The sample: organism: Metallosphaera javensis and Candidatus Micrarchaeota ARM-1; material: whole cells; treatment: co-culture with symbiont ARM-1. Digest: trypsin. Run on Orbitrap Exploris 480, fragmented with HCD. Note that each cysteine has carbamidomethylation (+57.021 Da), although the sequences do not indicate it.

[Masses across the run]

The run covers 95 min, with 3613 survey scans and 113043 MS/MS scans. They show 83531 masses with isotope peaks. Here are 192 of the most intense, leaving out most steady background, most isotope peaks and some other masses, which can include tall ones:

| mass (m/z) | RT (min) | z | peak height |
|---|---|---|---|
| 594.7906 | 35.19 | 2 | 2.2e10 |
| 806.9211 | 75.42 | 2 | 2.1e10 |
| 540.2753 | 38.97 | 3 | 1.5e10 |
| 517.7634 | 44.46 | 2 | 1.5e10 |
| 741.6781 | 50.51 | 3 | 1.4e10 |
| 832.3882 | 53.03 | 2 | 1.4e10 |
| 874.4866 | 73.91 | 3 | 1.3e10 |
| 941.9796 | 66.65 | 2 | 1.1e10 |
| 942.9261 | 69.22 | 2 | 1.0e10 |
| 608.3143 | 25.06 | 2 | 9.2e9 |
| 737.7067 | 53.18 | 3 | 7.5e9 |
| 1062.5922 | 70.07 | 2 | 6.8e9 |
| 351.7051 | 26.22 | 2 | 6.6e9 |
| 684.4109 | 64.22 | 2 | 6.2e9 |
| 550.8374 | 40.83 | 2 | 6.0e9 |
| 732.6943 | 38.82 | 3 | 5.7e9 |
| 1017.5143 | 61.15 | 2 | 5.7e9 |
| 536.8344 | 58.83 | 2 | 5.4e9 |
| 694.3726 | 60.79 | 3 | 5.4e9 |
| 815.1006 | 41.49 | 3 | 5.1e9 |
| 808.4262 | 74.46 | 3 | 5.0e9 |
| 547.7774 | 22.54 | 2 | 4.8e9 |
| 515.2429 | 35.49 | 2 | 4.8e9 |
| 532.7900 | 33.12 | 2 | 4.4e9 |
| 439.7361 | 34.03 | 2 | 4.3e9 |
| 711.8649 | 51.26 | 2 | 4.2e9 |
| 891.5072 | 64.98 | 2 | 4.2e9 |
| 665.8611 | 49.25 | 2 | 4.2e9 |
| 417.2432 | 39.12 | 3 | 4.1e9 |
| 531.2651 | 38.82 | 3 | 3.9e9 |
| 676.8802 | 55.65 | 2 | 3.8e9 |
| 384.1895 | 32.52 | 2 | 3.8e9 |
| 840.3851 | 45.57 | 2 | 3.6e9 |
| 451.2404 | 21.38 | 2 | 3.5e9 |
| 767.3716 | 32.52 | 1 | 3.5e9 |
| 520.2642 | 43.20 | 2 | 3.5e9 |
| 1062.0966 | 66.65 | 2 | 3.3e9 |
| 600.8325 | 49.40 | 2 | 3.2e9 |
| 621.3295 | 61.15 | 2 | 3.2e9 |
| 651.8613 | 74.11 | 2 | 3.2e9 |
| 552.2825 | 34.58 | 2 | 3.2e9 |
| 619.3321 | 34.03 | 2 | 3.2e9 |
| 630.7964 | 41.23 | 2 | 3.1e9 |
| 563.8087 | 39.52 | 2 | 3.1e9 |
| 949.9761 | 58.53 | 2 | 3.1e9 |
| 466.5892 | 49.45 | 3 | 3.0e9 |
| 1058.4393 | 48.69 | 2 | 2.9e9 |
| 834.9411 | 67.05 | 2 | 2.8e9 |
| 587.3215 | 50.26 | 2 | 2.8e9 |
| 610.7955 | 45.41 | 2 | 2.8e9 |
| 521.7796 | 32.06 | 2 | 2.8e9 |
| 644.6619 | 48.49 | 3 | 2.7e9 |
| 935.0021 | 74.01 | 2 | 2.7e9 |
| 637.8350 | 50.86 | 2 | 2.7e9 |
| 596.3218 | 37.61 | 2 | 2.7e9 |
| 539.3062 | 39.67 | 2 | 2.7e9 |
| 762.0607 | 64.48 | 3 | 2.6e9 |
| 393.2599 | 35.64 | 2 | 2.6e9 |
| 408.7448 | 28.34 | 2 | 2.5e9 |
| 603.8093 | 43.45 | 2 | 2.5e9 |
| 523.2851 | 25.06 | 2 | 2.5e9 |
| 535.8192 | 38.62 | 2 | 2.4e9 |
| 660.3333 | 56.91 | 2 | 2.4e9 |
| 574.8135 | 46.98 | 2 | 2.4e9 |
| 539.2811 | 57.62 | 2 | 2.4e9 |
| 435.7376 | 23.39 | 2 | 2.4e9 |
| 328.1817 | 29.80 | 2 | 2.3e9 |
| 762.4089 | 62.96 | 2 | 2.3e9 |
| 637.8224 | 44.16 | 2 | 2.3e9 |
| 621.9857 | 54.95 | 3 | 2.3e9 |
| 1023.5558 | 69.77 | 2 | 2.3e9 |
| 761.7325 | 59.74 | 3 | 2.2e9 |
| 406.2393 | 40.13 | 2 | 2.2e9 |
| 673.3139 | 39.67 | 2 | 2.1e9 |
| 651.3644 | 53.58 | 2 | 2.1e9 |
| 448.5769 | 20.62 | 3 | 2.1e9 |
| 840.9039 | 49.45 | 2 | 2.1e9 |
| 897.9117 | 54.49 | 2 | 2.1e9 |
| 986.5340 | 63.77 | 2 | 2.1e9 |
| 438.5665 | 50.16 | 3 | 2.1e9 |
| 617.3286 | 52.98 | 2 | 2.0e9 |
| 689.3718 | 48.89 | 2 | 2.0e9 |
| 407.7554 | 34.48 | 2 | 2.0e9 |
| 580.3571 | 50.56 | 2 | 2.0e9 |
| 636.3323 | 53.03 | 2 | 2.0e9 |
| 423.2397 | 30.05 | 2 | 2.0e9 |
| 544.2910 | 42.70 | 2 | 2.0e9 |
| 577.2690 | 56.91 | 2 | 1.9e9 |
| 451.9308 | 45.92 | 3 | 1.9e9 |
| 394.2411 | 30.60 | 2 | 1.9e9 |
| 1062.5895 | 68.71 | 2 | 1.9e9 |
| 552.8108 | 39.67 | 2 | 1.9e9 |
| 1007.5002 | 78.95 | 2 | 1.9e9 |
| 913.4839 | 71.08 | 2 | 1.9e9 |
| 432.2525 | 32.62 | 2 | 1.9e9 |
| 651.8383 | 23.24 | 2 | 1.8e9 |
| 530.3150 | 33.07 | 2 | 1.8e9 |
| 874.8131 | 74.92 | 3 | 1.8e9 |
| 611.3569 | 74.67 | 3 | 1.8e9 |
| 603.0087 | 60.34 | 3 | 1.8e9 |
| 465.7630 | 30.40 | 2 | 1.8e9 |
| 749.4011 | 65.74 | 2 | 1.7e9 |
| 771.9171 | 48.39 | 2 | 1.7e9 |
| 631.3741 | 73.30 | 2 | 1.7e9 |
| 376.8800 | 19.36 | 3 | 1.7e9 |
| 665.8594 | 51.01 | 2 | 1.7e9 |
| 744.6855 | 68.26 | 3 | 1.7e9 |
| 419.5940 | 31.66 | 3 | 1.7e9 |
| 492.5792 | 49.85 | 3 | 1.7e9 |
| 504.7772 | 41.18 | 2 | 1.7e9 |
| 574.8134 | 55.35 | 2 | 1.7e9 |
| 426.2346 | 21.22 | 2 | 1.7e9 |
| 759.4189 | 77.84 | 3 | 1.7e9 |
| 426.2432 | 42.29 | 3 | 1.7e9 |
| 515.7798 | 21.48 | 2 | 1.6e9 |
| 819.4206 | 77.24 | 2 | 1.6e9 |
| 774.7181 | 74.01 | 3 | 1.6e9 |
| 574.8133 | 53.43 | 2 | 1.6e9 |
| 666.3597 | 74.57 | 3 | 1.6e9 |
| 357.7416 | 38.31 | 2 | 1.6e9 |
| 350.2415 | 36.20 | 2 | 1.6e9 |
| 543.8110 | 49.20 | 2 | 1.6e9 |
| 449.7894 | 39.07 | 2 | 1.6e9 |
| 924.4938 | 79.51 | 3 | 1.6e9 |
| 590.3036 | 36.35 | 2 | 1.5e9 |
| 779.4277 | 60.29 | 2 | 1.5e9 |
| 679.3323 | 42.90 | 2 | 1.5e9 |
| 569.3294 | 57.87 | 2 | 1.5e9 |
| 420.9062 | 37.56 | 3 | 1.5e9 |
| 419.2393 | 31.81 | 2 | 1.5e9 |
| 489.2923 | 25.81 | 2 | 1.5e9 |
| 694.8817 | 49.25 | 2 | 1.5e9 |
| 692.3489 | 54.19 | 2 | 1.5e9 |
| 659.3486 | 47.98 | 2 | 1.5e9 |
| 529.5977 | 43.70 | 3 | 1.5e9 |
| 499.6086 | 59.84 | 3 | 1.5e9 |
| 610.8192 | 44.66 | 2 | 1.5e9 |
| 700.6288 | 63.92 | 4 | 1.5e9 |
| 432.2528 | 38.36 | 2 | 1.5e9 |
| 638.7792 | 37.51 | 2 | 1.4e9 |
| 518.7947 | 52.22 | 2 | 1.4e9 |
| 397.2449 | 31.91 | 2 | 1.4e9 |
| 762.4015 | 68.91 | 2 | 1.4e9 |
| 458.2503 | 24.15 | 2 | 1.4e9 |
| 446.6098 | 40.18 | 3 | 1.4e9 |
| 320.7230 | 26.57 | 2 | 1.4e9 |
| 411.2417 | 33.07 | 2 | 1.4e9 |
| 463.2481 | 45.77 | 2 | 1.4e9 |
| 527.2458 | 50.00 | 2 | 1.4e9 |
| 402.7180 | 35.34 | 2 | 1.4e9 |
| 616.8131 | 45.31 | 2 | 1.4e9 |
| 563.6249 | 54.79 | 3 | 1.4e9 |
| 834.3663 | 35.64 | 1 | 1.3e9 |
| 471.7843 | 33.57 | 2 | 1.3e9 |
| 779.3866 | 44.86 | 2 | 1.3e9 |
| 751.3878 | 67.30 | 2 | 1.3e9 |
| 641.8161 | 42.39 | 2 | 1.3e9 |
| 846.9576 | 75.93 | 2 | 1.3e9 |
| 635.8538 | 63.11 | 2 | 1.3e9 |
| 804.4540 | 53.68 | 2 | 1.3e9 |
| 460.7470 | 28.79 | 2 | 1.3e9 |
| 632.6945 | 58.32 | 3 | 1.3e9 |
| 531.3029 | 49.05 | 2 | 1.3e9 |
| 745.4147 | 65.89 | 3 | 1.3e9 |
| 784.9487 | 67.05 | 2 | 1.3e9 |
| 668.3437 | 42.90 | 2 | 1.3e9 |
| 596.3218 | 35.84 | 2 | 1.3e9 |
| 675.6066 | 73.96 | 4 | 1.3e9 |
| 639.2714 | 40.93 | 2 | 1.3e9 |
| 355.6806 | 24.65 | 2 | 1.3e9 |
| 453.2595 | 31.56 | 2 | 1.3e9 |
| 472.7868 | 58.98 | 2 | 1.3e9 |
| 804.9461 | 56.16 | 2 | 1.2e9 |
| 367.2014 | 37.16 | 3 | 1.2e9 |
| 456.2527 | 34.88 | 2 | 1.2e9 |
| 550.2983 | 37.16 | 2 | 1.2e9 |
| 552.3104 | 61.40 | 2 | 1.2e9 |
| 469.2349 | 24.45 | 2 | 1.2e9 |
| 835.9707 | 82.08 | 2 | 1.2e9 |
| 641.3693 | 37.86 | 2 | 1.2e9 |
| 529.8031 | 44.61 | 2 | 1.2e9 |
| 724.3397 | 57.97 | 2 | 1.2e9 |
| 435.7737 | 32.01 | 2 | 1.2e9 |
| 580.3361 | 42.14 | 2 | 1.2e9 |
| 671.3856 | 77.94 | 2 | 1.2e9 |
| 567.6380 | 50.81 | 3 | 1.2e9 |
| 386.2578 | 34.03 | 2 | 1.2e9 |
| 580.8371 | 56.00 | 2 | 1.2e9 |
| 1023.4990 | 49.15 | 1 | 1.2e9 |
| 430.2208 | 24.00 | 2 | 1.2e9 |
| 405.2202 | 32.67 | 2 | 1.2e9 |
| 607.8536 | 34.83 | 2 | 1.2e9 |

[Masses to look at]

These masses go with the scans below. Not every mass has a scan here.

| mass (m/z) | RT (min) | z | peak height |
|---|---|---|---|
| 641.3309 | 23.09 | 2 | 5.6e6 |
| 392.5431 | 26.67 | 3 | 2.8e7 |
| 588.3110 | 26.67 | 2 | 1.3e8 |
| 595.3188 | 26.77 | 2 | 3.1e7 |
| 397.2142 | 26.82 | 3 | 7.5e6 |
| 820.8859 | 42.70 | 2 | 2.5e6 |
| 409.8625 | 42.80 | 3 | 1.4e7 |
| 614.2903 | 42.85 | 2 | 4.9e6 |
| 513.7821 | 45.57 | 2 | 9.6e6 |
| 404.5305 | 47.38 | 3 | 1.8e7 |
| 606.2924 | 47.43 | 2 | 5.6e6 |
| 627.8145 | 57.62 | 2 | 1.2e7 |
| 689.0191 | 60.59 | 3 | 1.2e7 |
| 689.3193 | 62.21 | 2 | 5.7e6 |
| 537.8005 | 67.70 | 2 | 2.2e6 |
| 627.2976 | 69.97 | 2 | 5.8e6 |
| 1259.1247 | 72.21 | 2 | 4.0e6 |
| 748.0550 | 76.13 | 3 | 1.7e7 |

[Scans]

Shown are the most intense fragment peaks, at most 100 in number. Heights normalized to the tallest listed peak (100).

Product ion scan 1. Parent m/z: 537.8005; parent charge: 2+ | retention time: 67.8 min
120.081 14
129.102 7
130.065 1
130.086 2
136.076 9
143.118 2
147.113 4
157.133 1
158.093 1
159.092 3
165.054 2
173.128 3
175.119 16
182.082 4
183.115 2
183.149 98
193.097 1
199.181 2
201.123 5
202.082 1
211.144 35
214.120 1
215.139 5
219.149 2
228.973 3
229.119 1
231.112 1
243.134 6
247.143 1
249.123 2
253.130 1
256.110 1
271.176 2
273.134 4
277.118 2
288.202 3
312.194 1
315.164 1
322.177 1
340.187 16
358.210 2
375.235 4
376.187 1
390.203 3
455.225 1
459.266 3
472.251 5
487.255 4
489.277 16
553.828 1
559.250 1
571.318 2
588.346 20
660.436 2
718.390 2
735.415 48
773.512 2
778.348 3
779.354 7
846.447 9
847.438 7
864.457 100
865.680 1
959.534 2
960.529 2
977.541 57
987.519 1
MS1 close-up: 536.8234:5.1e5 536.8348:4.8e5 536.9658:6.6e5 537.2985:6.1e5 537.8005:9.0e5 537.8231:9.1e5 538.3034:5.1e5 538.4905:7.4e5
Putative peptide: PLEFVNSIR 99%
Marked peaks:
175.119 y1
288.202 y2
375.235 y3
489.277 y4
588.346 y5
735.415 y6
864.457 y7
977.541 y8
211.144 b2
340.187 b3
487.255 b4
158.093 y1-NH3
271.176 y2-NH3
358.210 y3-NH3
472.251 y4-NH3
571.318 y5-NH3
718.390 y6-NH3
846.447 y7-H2O
847.438 y7-NH3
959.534 y8-H2O
322.177 b3-H2O
183.149 a2
312.194 a3
173.128 internal SI-CO
201.123 internal SI
202.082 internal NS
214.120 internal VN
215.139 internal LE-CO
219.149 internal FV-CO
243.134 internal LE
247.143 internal FV
249.123 internal EF-CO
277.118 internal EF
315.164 internal NSI
376.187 internal EFV
390.203 internal LEF
120.081 imm(F)

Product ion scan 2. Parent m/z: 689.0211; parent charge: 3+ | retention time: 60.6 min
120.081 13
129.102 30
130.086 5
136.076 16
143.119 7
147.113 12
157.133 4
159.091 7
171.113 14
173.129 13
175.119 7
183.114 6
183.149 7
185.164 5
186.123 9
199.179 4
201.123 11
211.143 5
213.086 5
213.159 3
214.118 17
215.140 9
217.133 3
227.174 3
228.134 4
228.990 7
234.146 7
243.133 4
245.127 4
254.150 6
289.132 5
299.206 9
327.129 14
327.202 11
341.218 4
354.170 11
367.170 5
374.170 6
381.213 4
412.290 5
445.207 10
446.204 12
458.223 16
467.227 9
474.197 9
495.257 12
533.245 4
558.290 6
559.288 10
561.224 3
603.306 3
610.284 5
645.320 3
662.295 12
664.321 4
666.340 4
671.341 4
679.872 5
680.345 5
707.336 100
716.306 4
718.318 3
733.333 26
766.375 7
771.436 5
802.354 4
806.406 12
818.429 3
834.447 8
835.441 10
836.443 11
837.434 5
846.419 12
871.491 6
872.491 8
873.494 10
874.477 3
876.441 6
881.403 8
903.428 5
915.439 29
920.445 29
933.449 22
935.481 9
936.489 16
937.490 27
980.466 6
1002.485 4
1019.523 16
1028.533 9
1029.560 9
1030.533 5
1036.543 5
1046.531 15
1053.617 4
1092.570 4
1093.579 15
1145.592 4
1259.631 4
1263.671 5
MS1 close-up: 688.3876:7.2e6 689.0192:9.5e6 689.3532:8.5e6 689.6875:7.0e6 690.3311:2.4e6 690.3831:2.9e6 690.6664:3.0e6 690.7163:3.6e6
Putative peptide: KCPFEAISIVNVPDNFSK 99%
Marked peaks:
147.113 y1
234.146 y2
381.213 y3
495.257 y4
610.284 y5
707.336 y6
354.170 y6²⁺
806.406 y7
920.445 y8
1019.523 y9
289.132 b2
533.245 b4
662.295 b5
733.333 b6
367.170 b6²⁺
846.419 b7
933.449 b8
467.227 b8²⁺
1046.531 b9
1145.592 b10
1259.631 b11
129.102 y1-H2O
130.086 y1-NH3
903.428 y8-NH3
1002.485 y9-NH3
558.290 y10-NH3²⁺
716.306 b6-NH3
915.439 b8-H2O
458.223 b8-H2O²⁺
1028.533 b9-H2O
671.341 b12-NH3²⁺
173.129 internal IS-CO
183.114 internal IS-H2O
185.164 internal IV-CO
186.123 internal VN-CO
201.123 internal IS
213.086 internal PD
213.159 internal IV
214.118 internal VN
217.133 internal PF-CO
245.127 internal PF
327.129 internal PDN
327.202 internal IVN
374.170 internal PFE
445.207 internal PFEA
474.197 internal PDNF
645.320 internal PFEAIS
120.081 imm(F)

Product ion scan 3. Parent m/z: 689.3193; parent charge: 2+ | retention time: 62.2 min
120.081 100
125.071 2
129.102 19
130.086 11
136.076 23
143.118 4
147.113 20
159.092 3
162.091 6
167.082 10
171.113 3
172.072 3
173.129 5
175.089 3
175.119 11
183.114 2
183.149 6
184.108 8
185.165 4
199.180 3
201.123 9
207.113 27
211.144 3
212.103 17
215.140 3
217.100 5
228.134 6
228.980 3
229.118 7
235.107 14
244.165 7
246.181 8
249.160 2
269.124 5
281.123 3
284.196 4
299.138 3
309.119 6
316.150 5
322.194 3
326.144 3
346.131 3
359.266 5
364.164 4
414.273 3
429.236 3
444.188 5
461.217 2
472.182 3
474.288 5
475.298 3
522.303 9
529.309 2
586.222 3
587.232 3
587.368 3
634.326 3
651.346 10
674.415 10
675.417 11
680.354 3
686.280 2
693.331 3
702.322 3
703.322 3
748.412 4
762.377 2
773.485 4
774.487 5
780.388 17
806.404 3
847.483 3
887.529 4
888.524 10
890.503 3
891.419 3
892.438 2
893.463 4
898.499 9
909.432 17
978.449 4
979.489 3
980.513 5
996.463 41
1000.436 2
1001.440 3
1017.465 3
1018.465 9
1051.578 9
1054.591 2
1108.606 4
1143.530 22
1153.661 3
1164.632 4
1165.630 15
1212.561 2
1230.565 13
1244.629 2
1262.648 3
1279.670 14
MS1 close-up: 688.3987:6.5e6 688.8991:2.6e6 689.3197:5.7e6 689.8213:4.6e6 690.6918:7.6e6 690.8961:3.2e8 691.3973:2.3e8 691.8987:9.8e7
Putative peptide: FSFSEEESLFR 99%
Marked peaks:
175.119 y1
522.303 y4
651.346 y5
780.388 y6
909.432 y7
996.463 y8
1143.530 y9
1230.565 y10
235.107 b2
634.326 y5-NH3
762.377 y6-H2O
891.419 y7-H2O
978.449 y8-H2O
1212.561 y10-H2O
217.100 b2-H2O
364.164 b3-H2O
207.113 a2
173.129 internal SL-CO
183.114 internal SL-H2O
201.123 internal SL
120.081 imm(F)

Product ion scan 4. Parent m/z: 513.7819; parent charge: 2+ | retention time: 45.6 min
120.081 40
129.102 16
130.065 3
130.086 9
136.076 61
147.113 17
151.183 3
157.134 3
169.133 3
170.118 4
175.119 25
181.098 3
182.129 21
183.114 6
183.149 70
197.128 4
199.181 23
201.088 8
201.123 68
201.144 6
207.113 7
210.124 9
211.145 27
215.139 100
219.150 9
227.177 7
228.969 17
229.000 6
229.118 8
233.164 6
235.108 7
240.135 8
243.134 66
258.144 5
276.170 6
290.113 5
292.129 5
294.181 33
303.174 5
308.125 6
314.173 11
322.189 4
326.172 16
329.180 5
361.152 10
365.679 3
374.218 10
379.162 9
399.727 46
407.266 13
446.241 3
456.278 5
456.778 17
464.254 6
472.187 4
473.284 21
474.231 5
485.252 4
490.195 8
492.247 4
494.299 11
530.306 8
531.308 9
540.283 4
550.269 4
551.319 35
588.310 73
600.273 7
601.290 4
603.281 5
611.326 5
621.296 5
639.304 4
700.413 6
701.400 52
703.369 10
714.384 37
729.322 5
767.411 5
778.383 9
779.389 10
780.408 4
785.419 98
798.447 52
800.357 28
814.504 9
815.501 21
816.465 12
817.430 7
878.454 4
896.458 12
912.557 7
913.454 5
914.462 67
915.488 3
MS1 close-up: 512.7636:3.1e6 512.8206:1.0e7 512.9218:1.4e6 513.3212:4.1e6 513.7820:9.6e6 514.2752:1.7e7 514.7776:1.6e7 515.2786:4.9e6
Putative peptide: none found

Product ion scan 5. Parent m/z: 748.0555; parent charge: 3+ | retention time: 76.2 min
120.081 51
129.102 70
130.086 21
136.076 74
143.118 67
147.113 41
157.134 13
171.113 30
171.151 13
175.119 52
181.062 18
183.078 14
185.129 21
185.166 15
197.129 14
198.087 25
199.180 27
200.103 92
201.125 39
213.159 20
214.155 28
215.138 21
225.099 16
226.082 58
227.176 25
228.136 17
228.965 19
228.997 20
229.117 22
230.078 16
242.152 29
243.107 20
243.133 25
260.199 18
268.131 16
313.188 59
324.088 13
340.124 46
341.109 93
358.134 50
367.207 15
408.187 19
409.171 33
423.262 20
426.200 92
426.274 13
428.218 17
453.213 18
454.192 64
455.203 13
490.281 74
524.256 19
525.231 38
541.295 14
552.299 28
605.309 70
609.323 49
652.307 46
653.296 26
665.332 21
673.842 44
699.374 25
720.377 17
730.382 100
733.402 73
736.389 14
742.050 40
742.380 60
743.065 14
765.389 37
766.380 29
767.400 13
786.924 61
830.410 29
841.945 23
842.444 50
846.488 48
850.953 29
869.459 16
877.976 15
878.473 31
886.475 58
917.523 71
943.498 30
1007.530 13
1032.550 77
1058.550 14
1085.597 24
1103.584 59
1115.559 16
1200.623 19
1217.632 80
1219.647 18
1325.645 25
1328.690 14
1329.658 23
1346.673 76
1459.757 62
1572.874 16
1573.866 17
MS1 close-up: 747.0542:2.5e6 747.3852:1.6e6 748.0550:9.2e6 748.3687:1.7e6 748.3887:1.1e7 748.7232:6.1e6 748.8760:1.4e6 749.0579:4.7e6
Putative peptide: QNDIAQILENADALKDALMR 99%
Marked peaks:
175.119 y1
490.281 y4
605.309 y5
733.402 y6
367.207 y6²⁺
846.488 y7
917.523 y8
1032.550 y9
1103.584 y10
552.299 y10²⁺
1217.632 y11
609.323 y11²⁺
1346.673 y12
673.842 y12²⁺
1459.757 y13
730.382 y13²⁺
786.924 y14²⁺
850.953 y15²⁺
886.475 y16²⁺
243.107 b2
358.134 b3
1325.645 b12
1329.658 y12-NH3
665.332 y12-NH3²⁺
841.945 y15-H2O²⁺
842.444 y15-NH3²⁺
225.099 b2-H2O
226.082 b2-NH3
340.124 b3-H2O
341.109 b3-NH3
453.213 b4-H2O
454.192 b4-NH3
525.231 b5-NH3
652.307 b6-H2O
653.296 b6-NH3
765.389 b7-H2O
766.380 b7-NH3
878.473 b8-H2O
742.050 precursor-H2O³⁺
742.380 precursor-NH3³⁺
157.134 internal IA-CO
185.129 internal IA
199.180 internal IL-CO
200.103 internal AQ
201.125 internal DI-CO
214.155 internal QI-CO
215.138 internal LE-CO
227.176 internal IL
229.117 internal DI
230.078 internal ND
242.152 internal QI
243.133 internal LE
313.188 internal IAQ
426.274 internal IAQI

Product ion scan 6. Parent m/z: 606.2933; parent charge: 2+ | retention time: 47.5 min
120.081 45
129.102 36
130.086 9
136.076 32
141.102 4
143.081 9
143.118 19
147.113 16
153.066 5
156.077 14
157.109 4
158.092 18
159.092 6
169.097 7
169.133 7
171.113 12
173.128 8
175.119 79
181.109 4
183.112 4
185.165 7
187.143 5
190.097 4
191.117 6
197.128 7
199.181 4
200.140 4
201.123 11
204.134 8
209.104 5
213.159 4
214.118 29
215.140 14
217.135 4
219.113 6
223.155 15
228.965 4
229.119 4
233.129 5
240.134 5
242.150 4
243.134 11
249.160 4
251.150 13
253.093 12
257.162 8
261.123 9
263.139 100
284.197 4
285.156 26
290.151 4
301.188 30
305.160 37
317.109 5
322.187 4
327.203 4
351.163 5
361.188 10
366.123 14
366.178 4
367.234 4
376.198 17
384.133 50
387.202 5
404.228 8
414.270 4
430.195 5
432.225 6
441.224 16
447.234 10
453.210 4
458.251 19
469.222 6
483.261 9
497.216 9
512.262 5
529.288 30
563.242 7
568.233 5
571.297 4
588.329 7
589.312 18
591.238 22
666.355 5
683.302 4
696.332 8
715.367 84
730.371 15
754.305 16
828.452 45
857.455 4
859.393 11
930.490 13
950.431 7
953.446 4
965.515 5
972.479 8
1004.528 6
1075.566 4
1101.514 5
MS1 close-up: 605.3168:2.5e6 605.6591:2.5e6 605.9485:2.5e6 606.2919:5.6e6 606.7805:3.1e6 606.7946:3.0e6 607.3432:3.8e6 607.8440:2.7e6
Putative peptide: MDHLWAPWR 99%
Marked peaks:
175.119 y1
458.251 y3
529.288 y4
715.367 y5
828.452 y6
965.515 y7
483.261 y7²⁺
384.133 b3
497.216 b4
683.302 b5
157.109 y1-H2O
158.092 y1-NH3
441.224 y3-NH3
512.262 y4-NH3
366.123 b3-H2O
469.222 a4
366.178 internal DHL
159.092 imm(W)

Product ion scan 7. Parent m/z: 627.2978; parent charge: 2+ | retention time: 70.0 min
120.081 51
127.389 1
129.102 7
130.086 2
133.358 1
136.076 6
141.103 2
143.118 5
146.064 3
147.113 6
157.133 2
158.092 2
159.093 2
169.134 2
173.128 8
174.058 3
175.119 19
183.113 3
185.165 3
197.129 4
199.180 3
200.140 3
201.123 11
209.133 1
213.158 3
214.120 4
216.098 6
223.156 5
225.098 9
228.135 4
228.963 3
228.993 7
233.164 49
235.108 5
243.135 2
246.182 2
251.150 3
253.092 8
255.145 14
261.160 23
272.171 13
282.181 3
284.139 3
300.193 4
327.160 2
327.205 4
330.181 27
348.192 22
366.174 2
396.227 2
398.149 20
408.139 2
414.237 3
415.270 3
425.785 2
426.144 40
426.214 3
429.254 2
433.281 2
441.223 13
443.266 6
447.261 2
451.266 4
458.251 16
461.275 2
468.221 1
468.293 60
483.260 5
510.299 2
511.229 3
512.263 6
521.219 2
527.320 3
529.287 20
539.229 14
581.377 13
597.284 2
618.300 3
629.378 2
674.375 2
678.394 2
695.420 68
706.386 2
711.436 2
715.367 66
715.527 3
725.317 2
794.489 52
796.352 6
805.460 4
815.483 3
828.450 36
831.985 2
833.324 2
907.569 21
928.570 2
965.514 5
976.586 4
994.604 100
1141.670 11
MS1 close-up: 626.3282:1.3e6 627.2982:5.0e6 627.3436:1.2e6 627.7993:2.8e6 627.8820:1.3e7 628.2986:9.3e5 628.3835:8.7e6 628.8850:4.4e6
Against scan 6, the neutral mass is about 42.01 Da heavier. The peaks in common include scan 6's y1, y3, y4, y5, y6, y7 and y7²⁺. Shifted by that mass: scan 6's b3 to 426.144, b4 to 539.229, b5 to 725.317.
Putative peptide: [Acetyl]-MDHLWAPWR 90%; else [Acetyl]-MDHLWAWPR 10%
These differ by one swap of neighbours.
Marked peaks (best match):
175.119 y1
458.251 y3
529.287 y4
715.367 y5
828.450 y6
965.514 y7
483.260 y7²⁺
174.058 b1
426.144 b3
539.229 b4
725.317 b5
796.352 b6
158.092 y1-NH3
441.223 y3-NH3
512.263 y4-NH3
408.139 b3-H2O
521.219 b4-H2O
146.064 a1
398.149 a3
511.229 a4
618.300 precursor-H2O²⁺
366.174 internal DHL
159.093 imm(W)
Probable co-eluting peptide: LFSLVNIPVPR (2+), giving b2 261.160, y2 272.171, b3 348.192, b4 461.275, y4 468.293, y5 581.377, y6 695.420, y7 794.489, y8 907.569, y9 994.604, y10 1141.670

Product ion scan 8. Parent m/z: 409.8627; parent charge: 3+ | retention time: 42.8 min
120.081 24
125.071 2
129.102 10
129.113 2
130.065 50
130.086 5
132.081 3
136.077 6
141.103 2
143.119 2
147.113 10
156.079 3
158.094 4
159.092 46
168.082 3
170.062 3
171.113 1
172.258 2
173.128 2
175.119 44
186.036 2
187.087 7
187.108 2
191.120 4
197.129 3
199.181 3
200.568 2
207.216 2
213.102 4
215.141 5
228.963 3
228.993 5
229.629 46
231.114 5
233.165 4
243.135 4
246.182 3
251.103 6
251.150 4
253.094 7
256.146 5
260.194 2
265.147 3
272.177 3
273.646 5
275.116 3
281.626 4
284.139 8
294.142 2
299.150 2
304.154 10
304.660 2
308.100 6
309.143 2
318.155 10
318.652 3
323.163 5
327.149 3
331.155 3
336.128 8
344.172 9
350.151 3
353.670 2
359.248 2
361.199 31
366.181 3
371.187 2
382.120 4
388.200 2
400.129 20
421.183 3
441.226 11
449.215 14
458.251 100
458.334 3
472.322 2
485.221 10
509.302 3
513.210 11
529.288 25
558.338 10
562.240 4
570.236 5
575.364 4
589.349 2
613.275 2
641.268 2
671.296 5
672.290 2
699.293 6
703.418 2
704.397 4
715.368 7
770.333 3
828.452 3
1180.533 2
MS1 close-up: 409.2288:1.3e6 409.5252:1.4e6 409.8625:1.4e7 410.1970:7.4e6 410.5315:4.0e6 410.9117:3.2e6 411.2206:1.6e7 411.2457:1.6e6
Relative to scan 6, the neutral mass is about 15.99 Da heavier. Shared peaks include scan 6's y1, y3, y4, y5 and y6. Moved by the same mass: that scan's b3 to 400.129, b4 to 513.210, b5 to 699.293.
Putative peptide: M[Oxidation]DHLWAPWR 99%
Marked peaks:
175.119 y1
361.199 y2
458.251 y3
229.629 y3²⁺
529.288 y4
265.147 y4²⁺
715.368 y5
828.452 y6
400.129 b3
200.568 b3²⁺
513.210 b4
699.293 b5
350.151 b5²⁺
770.333 b6
158.094 y1-NH3
344.172 y2-NH3
441.226 y3-NH3
336.128 b3-CH4SO
382.120 b3-H2O
449.215 b4-CH4SO
485.221 a4
671.296 a5
251.150 internal HL
253.094 internal DH
256.146 internal PW-CO
284.139 internal PW
129.113 imm(R)
159.092 imm(W)

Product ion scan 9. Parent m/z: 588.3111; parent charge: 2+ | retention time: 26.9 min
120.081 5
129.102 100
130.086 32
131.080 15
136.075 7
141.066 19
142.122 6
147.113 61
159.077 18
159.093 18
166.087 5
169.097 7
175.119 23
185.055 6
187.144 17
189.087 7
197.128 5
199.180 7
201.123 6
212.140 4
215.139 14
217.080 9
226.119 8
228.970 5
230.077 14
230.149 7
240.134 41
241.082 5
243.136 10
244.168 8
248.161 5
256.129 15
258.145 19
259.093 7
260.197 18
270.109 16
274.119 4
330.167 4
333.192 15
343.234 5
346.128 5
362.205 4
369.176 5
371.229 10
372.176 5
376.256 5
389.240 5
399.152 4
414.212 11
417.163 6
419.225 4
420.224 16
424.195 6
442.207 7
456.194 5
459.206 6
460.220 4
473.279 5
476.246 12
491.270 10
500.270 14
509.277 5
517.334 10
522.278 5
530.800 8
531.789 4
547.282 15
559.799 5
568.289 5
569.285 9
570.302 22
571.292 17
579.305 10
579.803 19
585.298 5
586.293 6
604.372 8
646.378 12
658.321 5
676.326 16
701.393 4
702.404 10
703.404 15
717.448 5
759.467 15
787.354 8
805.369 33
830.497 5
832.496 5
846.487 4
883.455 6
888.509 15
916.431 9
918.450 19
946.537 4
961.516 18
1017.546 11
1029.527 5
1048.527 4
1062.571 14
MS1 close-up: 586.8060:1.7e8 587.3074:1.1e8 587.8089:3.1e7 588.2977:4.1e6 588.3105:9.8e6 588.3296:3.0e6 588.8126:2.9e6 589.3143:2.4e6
Putative peptide: GTEELEKELK 99%
Marked peaks:
147.113 y1
260.197 y2
389.240 y3
517.334 y4
646.378 y5
759.467 y6
888.509 y7
1017.546 y8
509.277 y8²⁺
559.799 y9²⁺
159.077 b2
417.163 b4
916.431 b8
129.102 y1-H2O
130.086 y1-NH3
371.229 y3-H2O
500.270 y8-H2O²⁺
141.066 b2-H2O
270.109 b3-H2O
399.152 b4-H2O
131.080 a2
579.305 precursor-H2O²⁺
579.803 precursor-NH3²⁺
372.176 internal EEL

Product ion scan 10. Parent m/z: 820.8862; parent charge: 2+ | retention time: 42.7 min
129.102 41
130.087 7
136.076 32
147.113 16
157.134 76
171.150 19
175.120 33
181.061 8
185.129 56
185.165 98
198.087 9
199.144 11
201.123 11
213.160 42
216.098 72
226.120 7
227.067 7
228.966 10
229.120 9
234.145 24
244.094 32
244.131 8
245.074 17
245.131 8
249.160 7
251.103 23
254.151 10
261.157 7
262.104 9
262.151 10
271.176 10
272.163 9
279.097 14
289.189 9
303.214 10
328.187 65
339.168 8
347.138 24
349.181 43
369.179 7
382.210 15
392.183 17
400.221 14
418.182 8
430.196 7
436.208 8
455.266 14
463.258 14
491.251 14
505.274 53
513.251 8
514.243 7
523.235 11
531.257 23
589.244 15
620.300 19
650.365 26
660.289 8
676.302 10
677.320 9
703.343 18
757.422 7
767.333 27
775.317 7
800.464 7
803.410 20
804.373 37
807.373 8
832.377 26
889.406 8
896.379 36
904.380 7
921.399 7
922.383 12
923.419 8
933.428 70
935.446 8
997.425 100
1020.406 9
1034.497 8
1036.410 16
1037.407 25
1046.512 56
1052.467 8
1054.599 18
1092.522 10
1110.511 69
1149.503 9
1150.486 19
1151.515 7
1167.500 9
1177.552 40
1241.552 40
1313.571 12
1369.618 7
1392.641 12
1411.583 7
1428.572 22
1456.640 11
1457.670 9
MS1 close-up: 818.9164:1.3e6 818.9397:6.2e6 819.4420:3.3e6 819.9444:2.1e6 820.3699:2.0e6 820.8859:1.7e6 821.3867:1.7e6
Putative peptide: ALSQMLTEM[Oxidation]DGVSSR 99%
Marked peaks:
175.120 y1
262.151 y2
349.181 y3
505.274 y5
620.300 y6
767.333 y7
896.379 y8
997.425 y9
1110.511 y10
1241.552 y11
1369.618 y12
1456.640 y13
185.129 b2
272.163 b3
400.221 b4
531.257 b5
703.343 y7-CH4SO
832.377 y8-CH4SO
933.428 y9-CH4SO
1046.512 y10-CH4SO
1177.552 y11-CH4SO
676.302 y12-H2O²⁺
1392.641 y13-CH4SO
254.151 b3-H2O
382.210 b4-H2O
513.251 b5-H2O
157.134 a2
226.120 internal GVS-H2O
244.131 internal GVS
347.138 internal SQM

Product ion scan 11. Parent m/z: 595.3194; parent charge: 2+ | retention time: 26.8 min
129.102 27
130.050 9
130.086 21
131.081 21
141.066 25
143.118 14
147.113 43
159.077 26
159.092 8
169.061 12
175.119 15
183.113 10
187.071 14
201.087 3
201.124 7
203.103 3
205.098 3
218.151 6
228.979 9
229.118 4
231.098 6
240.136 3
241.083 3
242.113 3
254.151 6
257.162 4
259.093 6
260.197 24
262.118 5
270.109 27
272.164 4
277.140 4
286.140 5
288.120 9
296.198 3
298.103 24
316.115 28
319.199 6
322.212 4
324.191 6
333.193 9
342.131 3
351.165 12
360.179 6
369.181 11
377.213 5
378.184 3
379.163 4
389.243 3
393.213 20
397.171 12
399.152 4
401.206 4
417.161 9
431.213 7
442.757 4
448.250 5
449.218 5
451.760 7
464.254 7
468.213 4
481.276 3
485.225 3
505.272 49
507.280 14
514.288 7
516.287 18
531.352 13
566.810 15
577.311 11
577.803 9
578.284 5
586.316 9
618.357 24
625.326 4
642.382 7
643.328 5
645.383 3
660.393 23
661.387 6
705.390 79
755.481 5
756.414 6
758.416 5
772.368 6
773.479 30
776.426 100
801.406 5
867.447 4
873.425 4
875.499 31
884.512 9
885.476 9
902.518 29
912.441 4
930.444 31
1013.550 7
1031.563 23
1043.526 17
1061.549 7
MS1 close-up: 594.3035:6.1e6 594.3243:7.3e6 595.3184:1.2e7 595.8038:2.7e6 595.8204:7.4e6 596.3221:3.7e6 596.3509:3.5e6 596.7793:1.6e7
Relative to scan 9, the neutral mass is about 14.02 Da heavier. Recurring here: scan 9's b2, b4, y1, y2 and y3. Shifted by that mass: scan 9's b8 to 930.444, y4 to 531.352, y5 to 660.393, y6 to 773.479, y7 to 902.518.
Putative peptide: GTEELEK[Methyl]ELK 90%
Marked peaks:
147.113 y1
260.197 y2
389.243 y3
531.352 y4
660.393 y5
773.479 y6
902.518 y7
451.760 y7²⁺
1031.563 y8
516.287 y8²⁺
566.810 y9²⁺
159.077 b2
288.120 b3
417.161 b4
801.406 b7
401.206 b7²⁺
930.444 b8
1043.526 b9
129.102 y1-H2O
130.086 y1-NH3
642.382 y5-H2O
884.512 y7-H2O
442.757 y7-H2O²⁺
1013.550 y8-H2O
507.280 y8-H2O²⁺
141.066 b2-H2O
270.109 b3-H2O
399.152 b4-H2O
912.441 b8-H2O
131.081 a2
586.316 precursor-H2O²⁺
514.288 internal ELEK[Methyl]

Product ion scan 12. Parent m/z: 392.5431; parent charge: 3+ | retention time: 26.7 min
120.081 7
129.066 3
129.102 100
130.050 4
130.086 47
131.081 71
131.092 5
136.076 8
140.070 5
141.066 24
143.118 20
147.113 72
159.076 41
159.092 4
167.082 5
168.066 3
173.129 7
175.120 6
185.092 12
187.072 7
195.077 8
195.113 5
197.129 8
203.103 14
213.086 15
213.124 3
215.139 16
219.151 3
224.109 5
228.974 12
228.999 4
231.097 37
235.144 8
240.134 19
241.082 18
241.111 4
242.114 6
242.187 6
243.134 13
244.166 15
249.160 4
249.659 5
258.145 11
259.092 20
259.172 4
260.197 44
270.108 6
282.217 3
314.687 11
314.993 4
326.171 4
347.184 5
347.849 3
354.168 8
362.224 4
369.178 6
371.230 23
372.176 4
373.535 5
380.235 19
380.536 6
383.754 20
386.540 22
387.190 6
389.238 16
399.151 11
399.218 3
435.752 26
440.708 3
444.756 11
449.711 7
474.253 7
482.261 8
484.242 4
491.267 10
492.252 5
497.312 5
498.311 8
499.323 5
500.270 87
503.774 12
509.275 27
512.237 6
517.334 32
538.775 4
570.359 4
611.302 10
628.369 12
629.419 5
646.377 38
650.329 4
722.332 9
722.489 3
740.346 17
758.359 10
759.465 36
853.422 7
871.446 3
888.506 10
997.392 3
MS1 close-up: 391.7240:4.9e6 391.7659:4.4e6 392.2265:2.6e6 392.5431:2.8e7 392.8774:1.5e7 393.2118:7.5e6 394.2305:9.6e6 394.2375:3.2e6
The same neutral mass as scan 9, in a different charge state and at about the same time. Recurring here: scan 9's y1, y2, y3, y4, y5, y6, y7 and y8²⁺.
Putative peptide: GTEELEKELK 99%
Marked peaks:
147.113 y1
260.197 y2
389.238 y3
517.334 y4
259.172 y4²⁺
646.377 y5
759.465 y6
380.235 y6²⁺
888.506 y7
444.756 y7²⁺
509.275 y8²⁺
373.535 y9³⁺
159.076 b2
129.102 y1-H2O
130.086 y1-NH3
242.187 y2-H2O
371.230 y3-H2O
499.323 y4-H2O
628.369 y5-H2O
314.687 y5-H2O²⁺
435.752 y7-H2O²⁺
500.270 y8-H2O²⁺
141.066 b2-H2O
270.108 b3-H2O
399.151 b4-H2O
512.237 b5-H2O
449.711 b8-H2O²⁺
131.081 a2
386.540 precursor-H2O³⁺
203.103 internal TE-CO
213.086 internal TE-H2O
215.139 internal EL-CO
231.097 internal TE
240.134 internal EK-H2O
241.082 internal EE-H2O
243.134 internal EL
258.145 internal EK
259.092 internal EE
354.168 internal EEL-H2O
369.178 internal EKE-H2O
372.176 internal EEL
387.190 internal EKE

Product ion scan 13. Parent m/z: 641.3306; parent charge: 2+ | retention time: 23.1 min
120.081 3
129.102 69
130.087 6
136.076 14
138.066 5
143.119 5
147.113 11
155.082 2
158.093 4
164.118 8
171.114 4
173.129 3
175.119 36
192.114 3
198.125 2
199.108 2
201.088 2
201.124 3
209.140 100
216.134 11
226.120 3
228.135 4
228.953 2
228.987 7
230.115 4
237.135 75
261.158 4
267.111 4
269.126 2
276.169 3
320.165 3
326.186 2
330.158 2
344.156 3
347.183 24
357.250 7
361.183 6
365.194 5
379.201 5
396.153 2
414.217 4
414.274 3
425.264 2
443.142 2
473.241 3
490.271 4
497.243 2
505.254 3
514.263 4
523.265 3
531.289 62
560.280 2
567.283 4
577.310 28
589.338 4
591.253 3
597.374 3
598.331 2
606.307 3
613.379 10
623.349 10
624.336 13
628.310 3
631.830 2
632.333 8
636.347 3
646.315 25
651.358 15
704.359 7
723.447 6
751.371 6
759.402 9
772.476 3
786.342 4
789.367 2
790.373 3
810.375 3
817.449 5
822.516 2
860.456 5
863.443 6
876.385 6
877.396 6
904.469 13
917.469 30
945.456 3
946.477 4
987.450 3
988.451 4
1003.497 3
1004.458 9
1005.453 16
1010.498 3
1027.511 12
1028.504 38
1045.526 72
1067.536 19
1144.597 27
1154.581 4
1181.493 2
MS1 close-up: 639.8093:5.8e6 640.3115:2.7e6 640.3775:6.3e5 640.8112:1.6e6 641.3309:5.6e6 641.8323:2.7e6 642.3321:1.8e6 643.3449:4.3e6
Putative peptide: HVQGTIN[Deamidated]GIGER 99%
Marked peaks:
175.119 y1
361.183 y3
531.289 y5
646.315 y6
759.402 y7
860.456 y8
917.469 y9
1045.526 y10
1144.597 y11
237.135 b2
365.194 b3
523.265 b5
636.347 b6
751.371 b7
158.093 y1-NH3
344.156 y3-NH3
514.263 y5-NH3
628.310 y6-H2O
1027.511 y10-H2O
1028.504 y10-NH3
347.183 b3-H2O
505.254 b5-H2O
209.140 a2
143.119 internal GI-CO
171.114 internal GI
228.135 internal VQ

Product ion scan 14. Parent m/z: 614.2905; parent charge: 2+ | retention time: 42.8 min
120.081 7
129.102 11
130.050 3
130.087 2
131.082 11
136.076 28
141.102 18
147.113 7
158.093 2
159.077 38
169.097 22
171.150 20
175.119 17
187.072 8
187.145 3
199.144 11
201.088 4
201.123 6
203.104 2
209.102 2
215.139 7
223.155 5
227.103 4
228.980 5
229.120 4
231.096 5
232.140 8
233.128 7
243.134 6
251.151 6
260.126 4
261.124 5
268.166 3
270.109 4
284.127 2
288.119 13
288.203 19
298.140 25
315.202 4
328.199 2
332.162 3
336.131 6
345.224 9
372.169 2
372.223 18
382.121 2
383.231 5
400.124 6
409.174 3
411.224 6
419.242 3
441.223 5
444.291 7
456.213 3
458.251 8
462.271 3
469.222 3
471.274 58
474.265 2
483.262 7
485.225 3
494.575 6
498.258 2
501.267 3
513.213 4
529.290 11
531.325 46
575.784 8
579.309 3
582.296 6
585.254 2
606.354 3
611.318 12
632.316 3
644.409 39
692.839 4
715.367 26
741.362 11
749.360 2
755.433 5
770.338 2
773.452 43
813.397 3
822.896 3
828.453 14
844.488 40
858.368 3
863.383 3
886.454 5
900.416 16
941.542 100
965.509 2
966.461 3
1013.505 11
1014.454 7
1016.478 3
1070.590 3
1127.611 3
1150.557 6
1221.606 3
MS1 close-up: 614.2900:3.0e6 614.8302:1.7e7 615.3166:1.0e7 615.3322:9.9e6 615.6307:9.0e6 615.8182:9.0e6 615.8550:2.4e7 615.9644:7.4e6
The same neutral mass as scan 8, at another charge and at about the same time. Shared peaks include scan 8's b3, b4, b6, y1, y3, y4, y5 and y6.
Putative peptide: M[Oxidation]DHLWAPWR 90%
Marked peaks:
175.119 y1
458.251 y3
529.290 y4
715.367 y5
828.453 y6
965.509 y7
483.262 y7²⁺
400.124 b3
513.213 b4
770.338 b6
158.093 y1-NH3
441.223 y3-NH3
336.131 b3-CH4SO
382.121 b3-H2O
582.296 precursor-CH4SO²⁺
Probable co-eluting peptide: TGEPAEISVLGR (2+), giving b2 159.077, y2 232.140, b3 288.119, y3 345.224, y4 444.291, b5 456.213, y5 531.325, b6 585.254, y6 644.409, y7 773.452, y8 844.488, y9 941.542, y10 1070.590, y11 1127.611

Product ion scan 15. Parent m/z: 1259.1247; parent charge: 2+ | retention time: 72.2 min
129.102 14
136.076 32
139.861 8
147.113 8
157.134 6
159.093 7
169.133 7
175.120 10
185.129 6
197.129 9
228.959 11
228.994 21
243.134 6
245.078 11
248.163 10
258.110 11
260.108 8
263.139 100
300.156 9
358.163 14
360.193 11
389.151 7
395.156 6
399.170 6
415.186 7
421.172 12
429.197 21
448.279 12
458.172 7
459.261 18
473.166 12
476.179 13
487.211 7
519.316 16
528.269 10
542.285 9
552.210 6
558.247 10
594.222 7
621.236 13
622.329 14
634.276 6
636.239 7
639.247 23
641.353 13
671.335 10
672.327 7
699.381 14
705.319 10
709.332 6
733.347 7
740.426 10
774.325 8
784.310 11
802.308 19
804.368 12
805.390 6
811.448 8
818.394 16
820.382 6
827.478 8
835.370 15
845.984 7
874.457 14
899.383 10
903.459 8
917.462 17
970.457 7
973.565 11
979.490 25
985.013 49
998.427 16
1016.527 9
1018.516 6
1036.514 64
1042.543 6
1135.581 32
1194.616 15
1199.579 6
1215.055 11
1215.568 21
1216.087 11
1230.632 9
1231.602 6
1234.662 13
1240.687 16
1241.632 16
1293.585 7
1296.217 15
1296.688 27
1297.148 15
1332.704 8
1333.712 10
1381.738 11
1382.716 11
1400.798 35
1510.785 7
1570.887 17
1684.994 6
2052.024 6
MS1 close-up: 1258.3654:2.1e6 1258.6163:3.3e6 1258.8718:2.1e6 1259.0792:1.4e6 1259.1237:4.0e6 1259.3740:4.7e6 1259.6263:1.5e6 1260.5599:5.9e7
Putative peptide: no confident match

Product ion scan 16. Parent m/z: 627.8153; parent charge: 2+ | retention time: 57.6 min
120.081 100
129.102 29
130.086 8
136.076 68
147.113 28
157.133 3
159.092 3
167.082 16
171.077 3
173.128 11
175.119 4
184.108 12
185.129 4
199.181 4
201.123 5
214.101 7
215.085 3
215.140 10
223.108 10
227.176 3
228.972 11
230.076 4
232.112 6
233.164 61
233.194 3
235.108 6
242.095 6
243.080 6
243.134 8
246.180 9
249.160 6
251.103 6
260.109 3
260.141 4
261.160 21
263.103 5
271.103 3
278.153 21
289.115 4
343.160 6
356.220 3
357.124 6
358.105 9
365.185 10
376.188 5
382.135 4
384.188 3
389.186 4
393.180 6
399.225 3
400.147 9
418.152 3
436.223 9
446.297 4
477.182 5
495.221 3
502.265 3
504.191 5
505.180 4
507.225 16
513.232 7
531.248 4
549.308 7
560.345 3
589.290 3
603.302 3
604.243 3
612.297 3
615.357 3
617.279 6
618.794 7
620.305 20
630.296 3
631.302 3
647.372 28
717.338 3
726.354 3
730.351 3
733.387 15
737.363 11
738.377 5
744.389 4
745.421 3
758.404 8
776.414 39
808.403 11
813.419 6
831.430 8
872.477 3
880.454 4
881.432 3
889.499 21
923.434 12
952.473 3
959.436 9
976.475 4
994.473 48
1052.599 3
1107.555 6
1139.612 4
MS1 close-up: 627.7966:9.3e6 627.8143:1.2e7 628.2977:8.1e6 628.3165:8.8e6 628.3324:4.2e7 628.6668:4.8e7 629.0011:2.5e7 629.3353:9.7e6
Putative peptide: FLADAGMLASMK 99%
Marked peaks:
147.113 y1
278.153 y2
365.185 y3
436.223 y4
549.308 y5
737.363 y7
808.403 y8
923.434 y9
994.473 y10
1107.555 y11
261.160 b2
129.102 y1-H2O
130.086 y1-NH3
260.141 y2-H2O
233.164 a2
260.109 internal AGM
120.081 imm(F)

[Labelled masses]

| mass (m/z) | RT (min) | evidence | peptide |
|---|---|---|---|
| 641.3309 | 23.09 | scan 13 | HVQGTIN[Deamidated]GIGER |
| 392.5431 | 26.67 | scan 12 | GTEELEKELK |
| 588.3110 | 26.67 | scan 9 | GTEELEKELK |
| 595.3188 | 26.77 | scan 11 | GTEELEK[Methyl]ELK |
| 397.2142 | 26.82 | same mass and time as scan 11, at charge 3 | GTEELEK[Methyl]ELK |
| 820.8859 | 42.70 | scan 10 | ALSQMLTEM[Oxidation]DGVSSR |
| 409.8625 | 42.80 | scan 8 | M[Oxidation]DHLWAPWR |
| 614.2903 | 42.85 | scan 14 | M[Oxidation]DHLWAPWR |
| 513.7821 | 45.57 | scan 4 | no label |
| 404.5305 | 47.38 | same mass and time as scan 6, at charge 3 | MDHLWAPWR |
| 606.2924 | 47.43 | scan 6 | MDHLWAPWR |
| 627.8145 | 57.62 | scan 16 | FLADAGMLASMK |
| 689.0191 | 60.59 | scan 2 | KCPFEAISIVNVPDNFSK |
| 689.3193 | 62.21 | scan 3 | FSFSEEESLFR |
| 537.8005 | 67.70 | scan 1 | PLEFVNSIR |
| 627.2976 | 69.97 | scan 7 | [Acetyl]-MDHLWAPWR |
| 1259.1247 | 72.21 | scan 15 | no label |
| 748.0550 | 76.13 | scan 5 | QNDIAQILENADALKDALMR |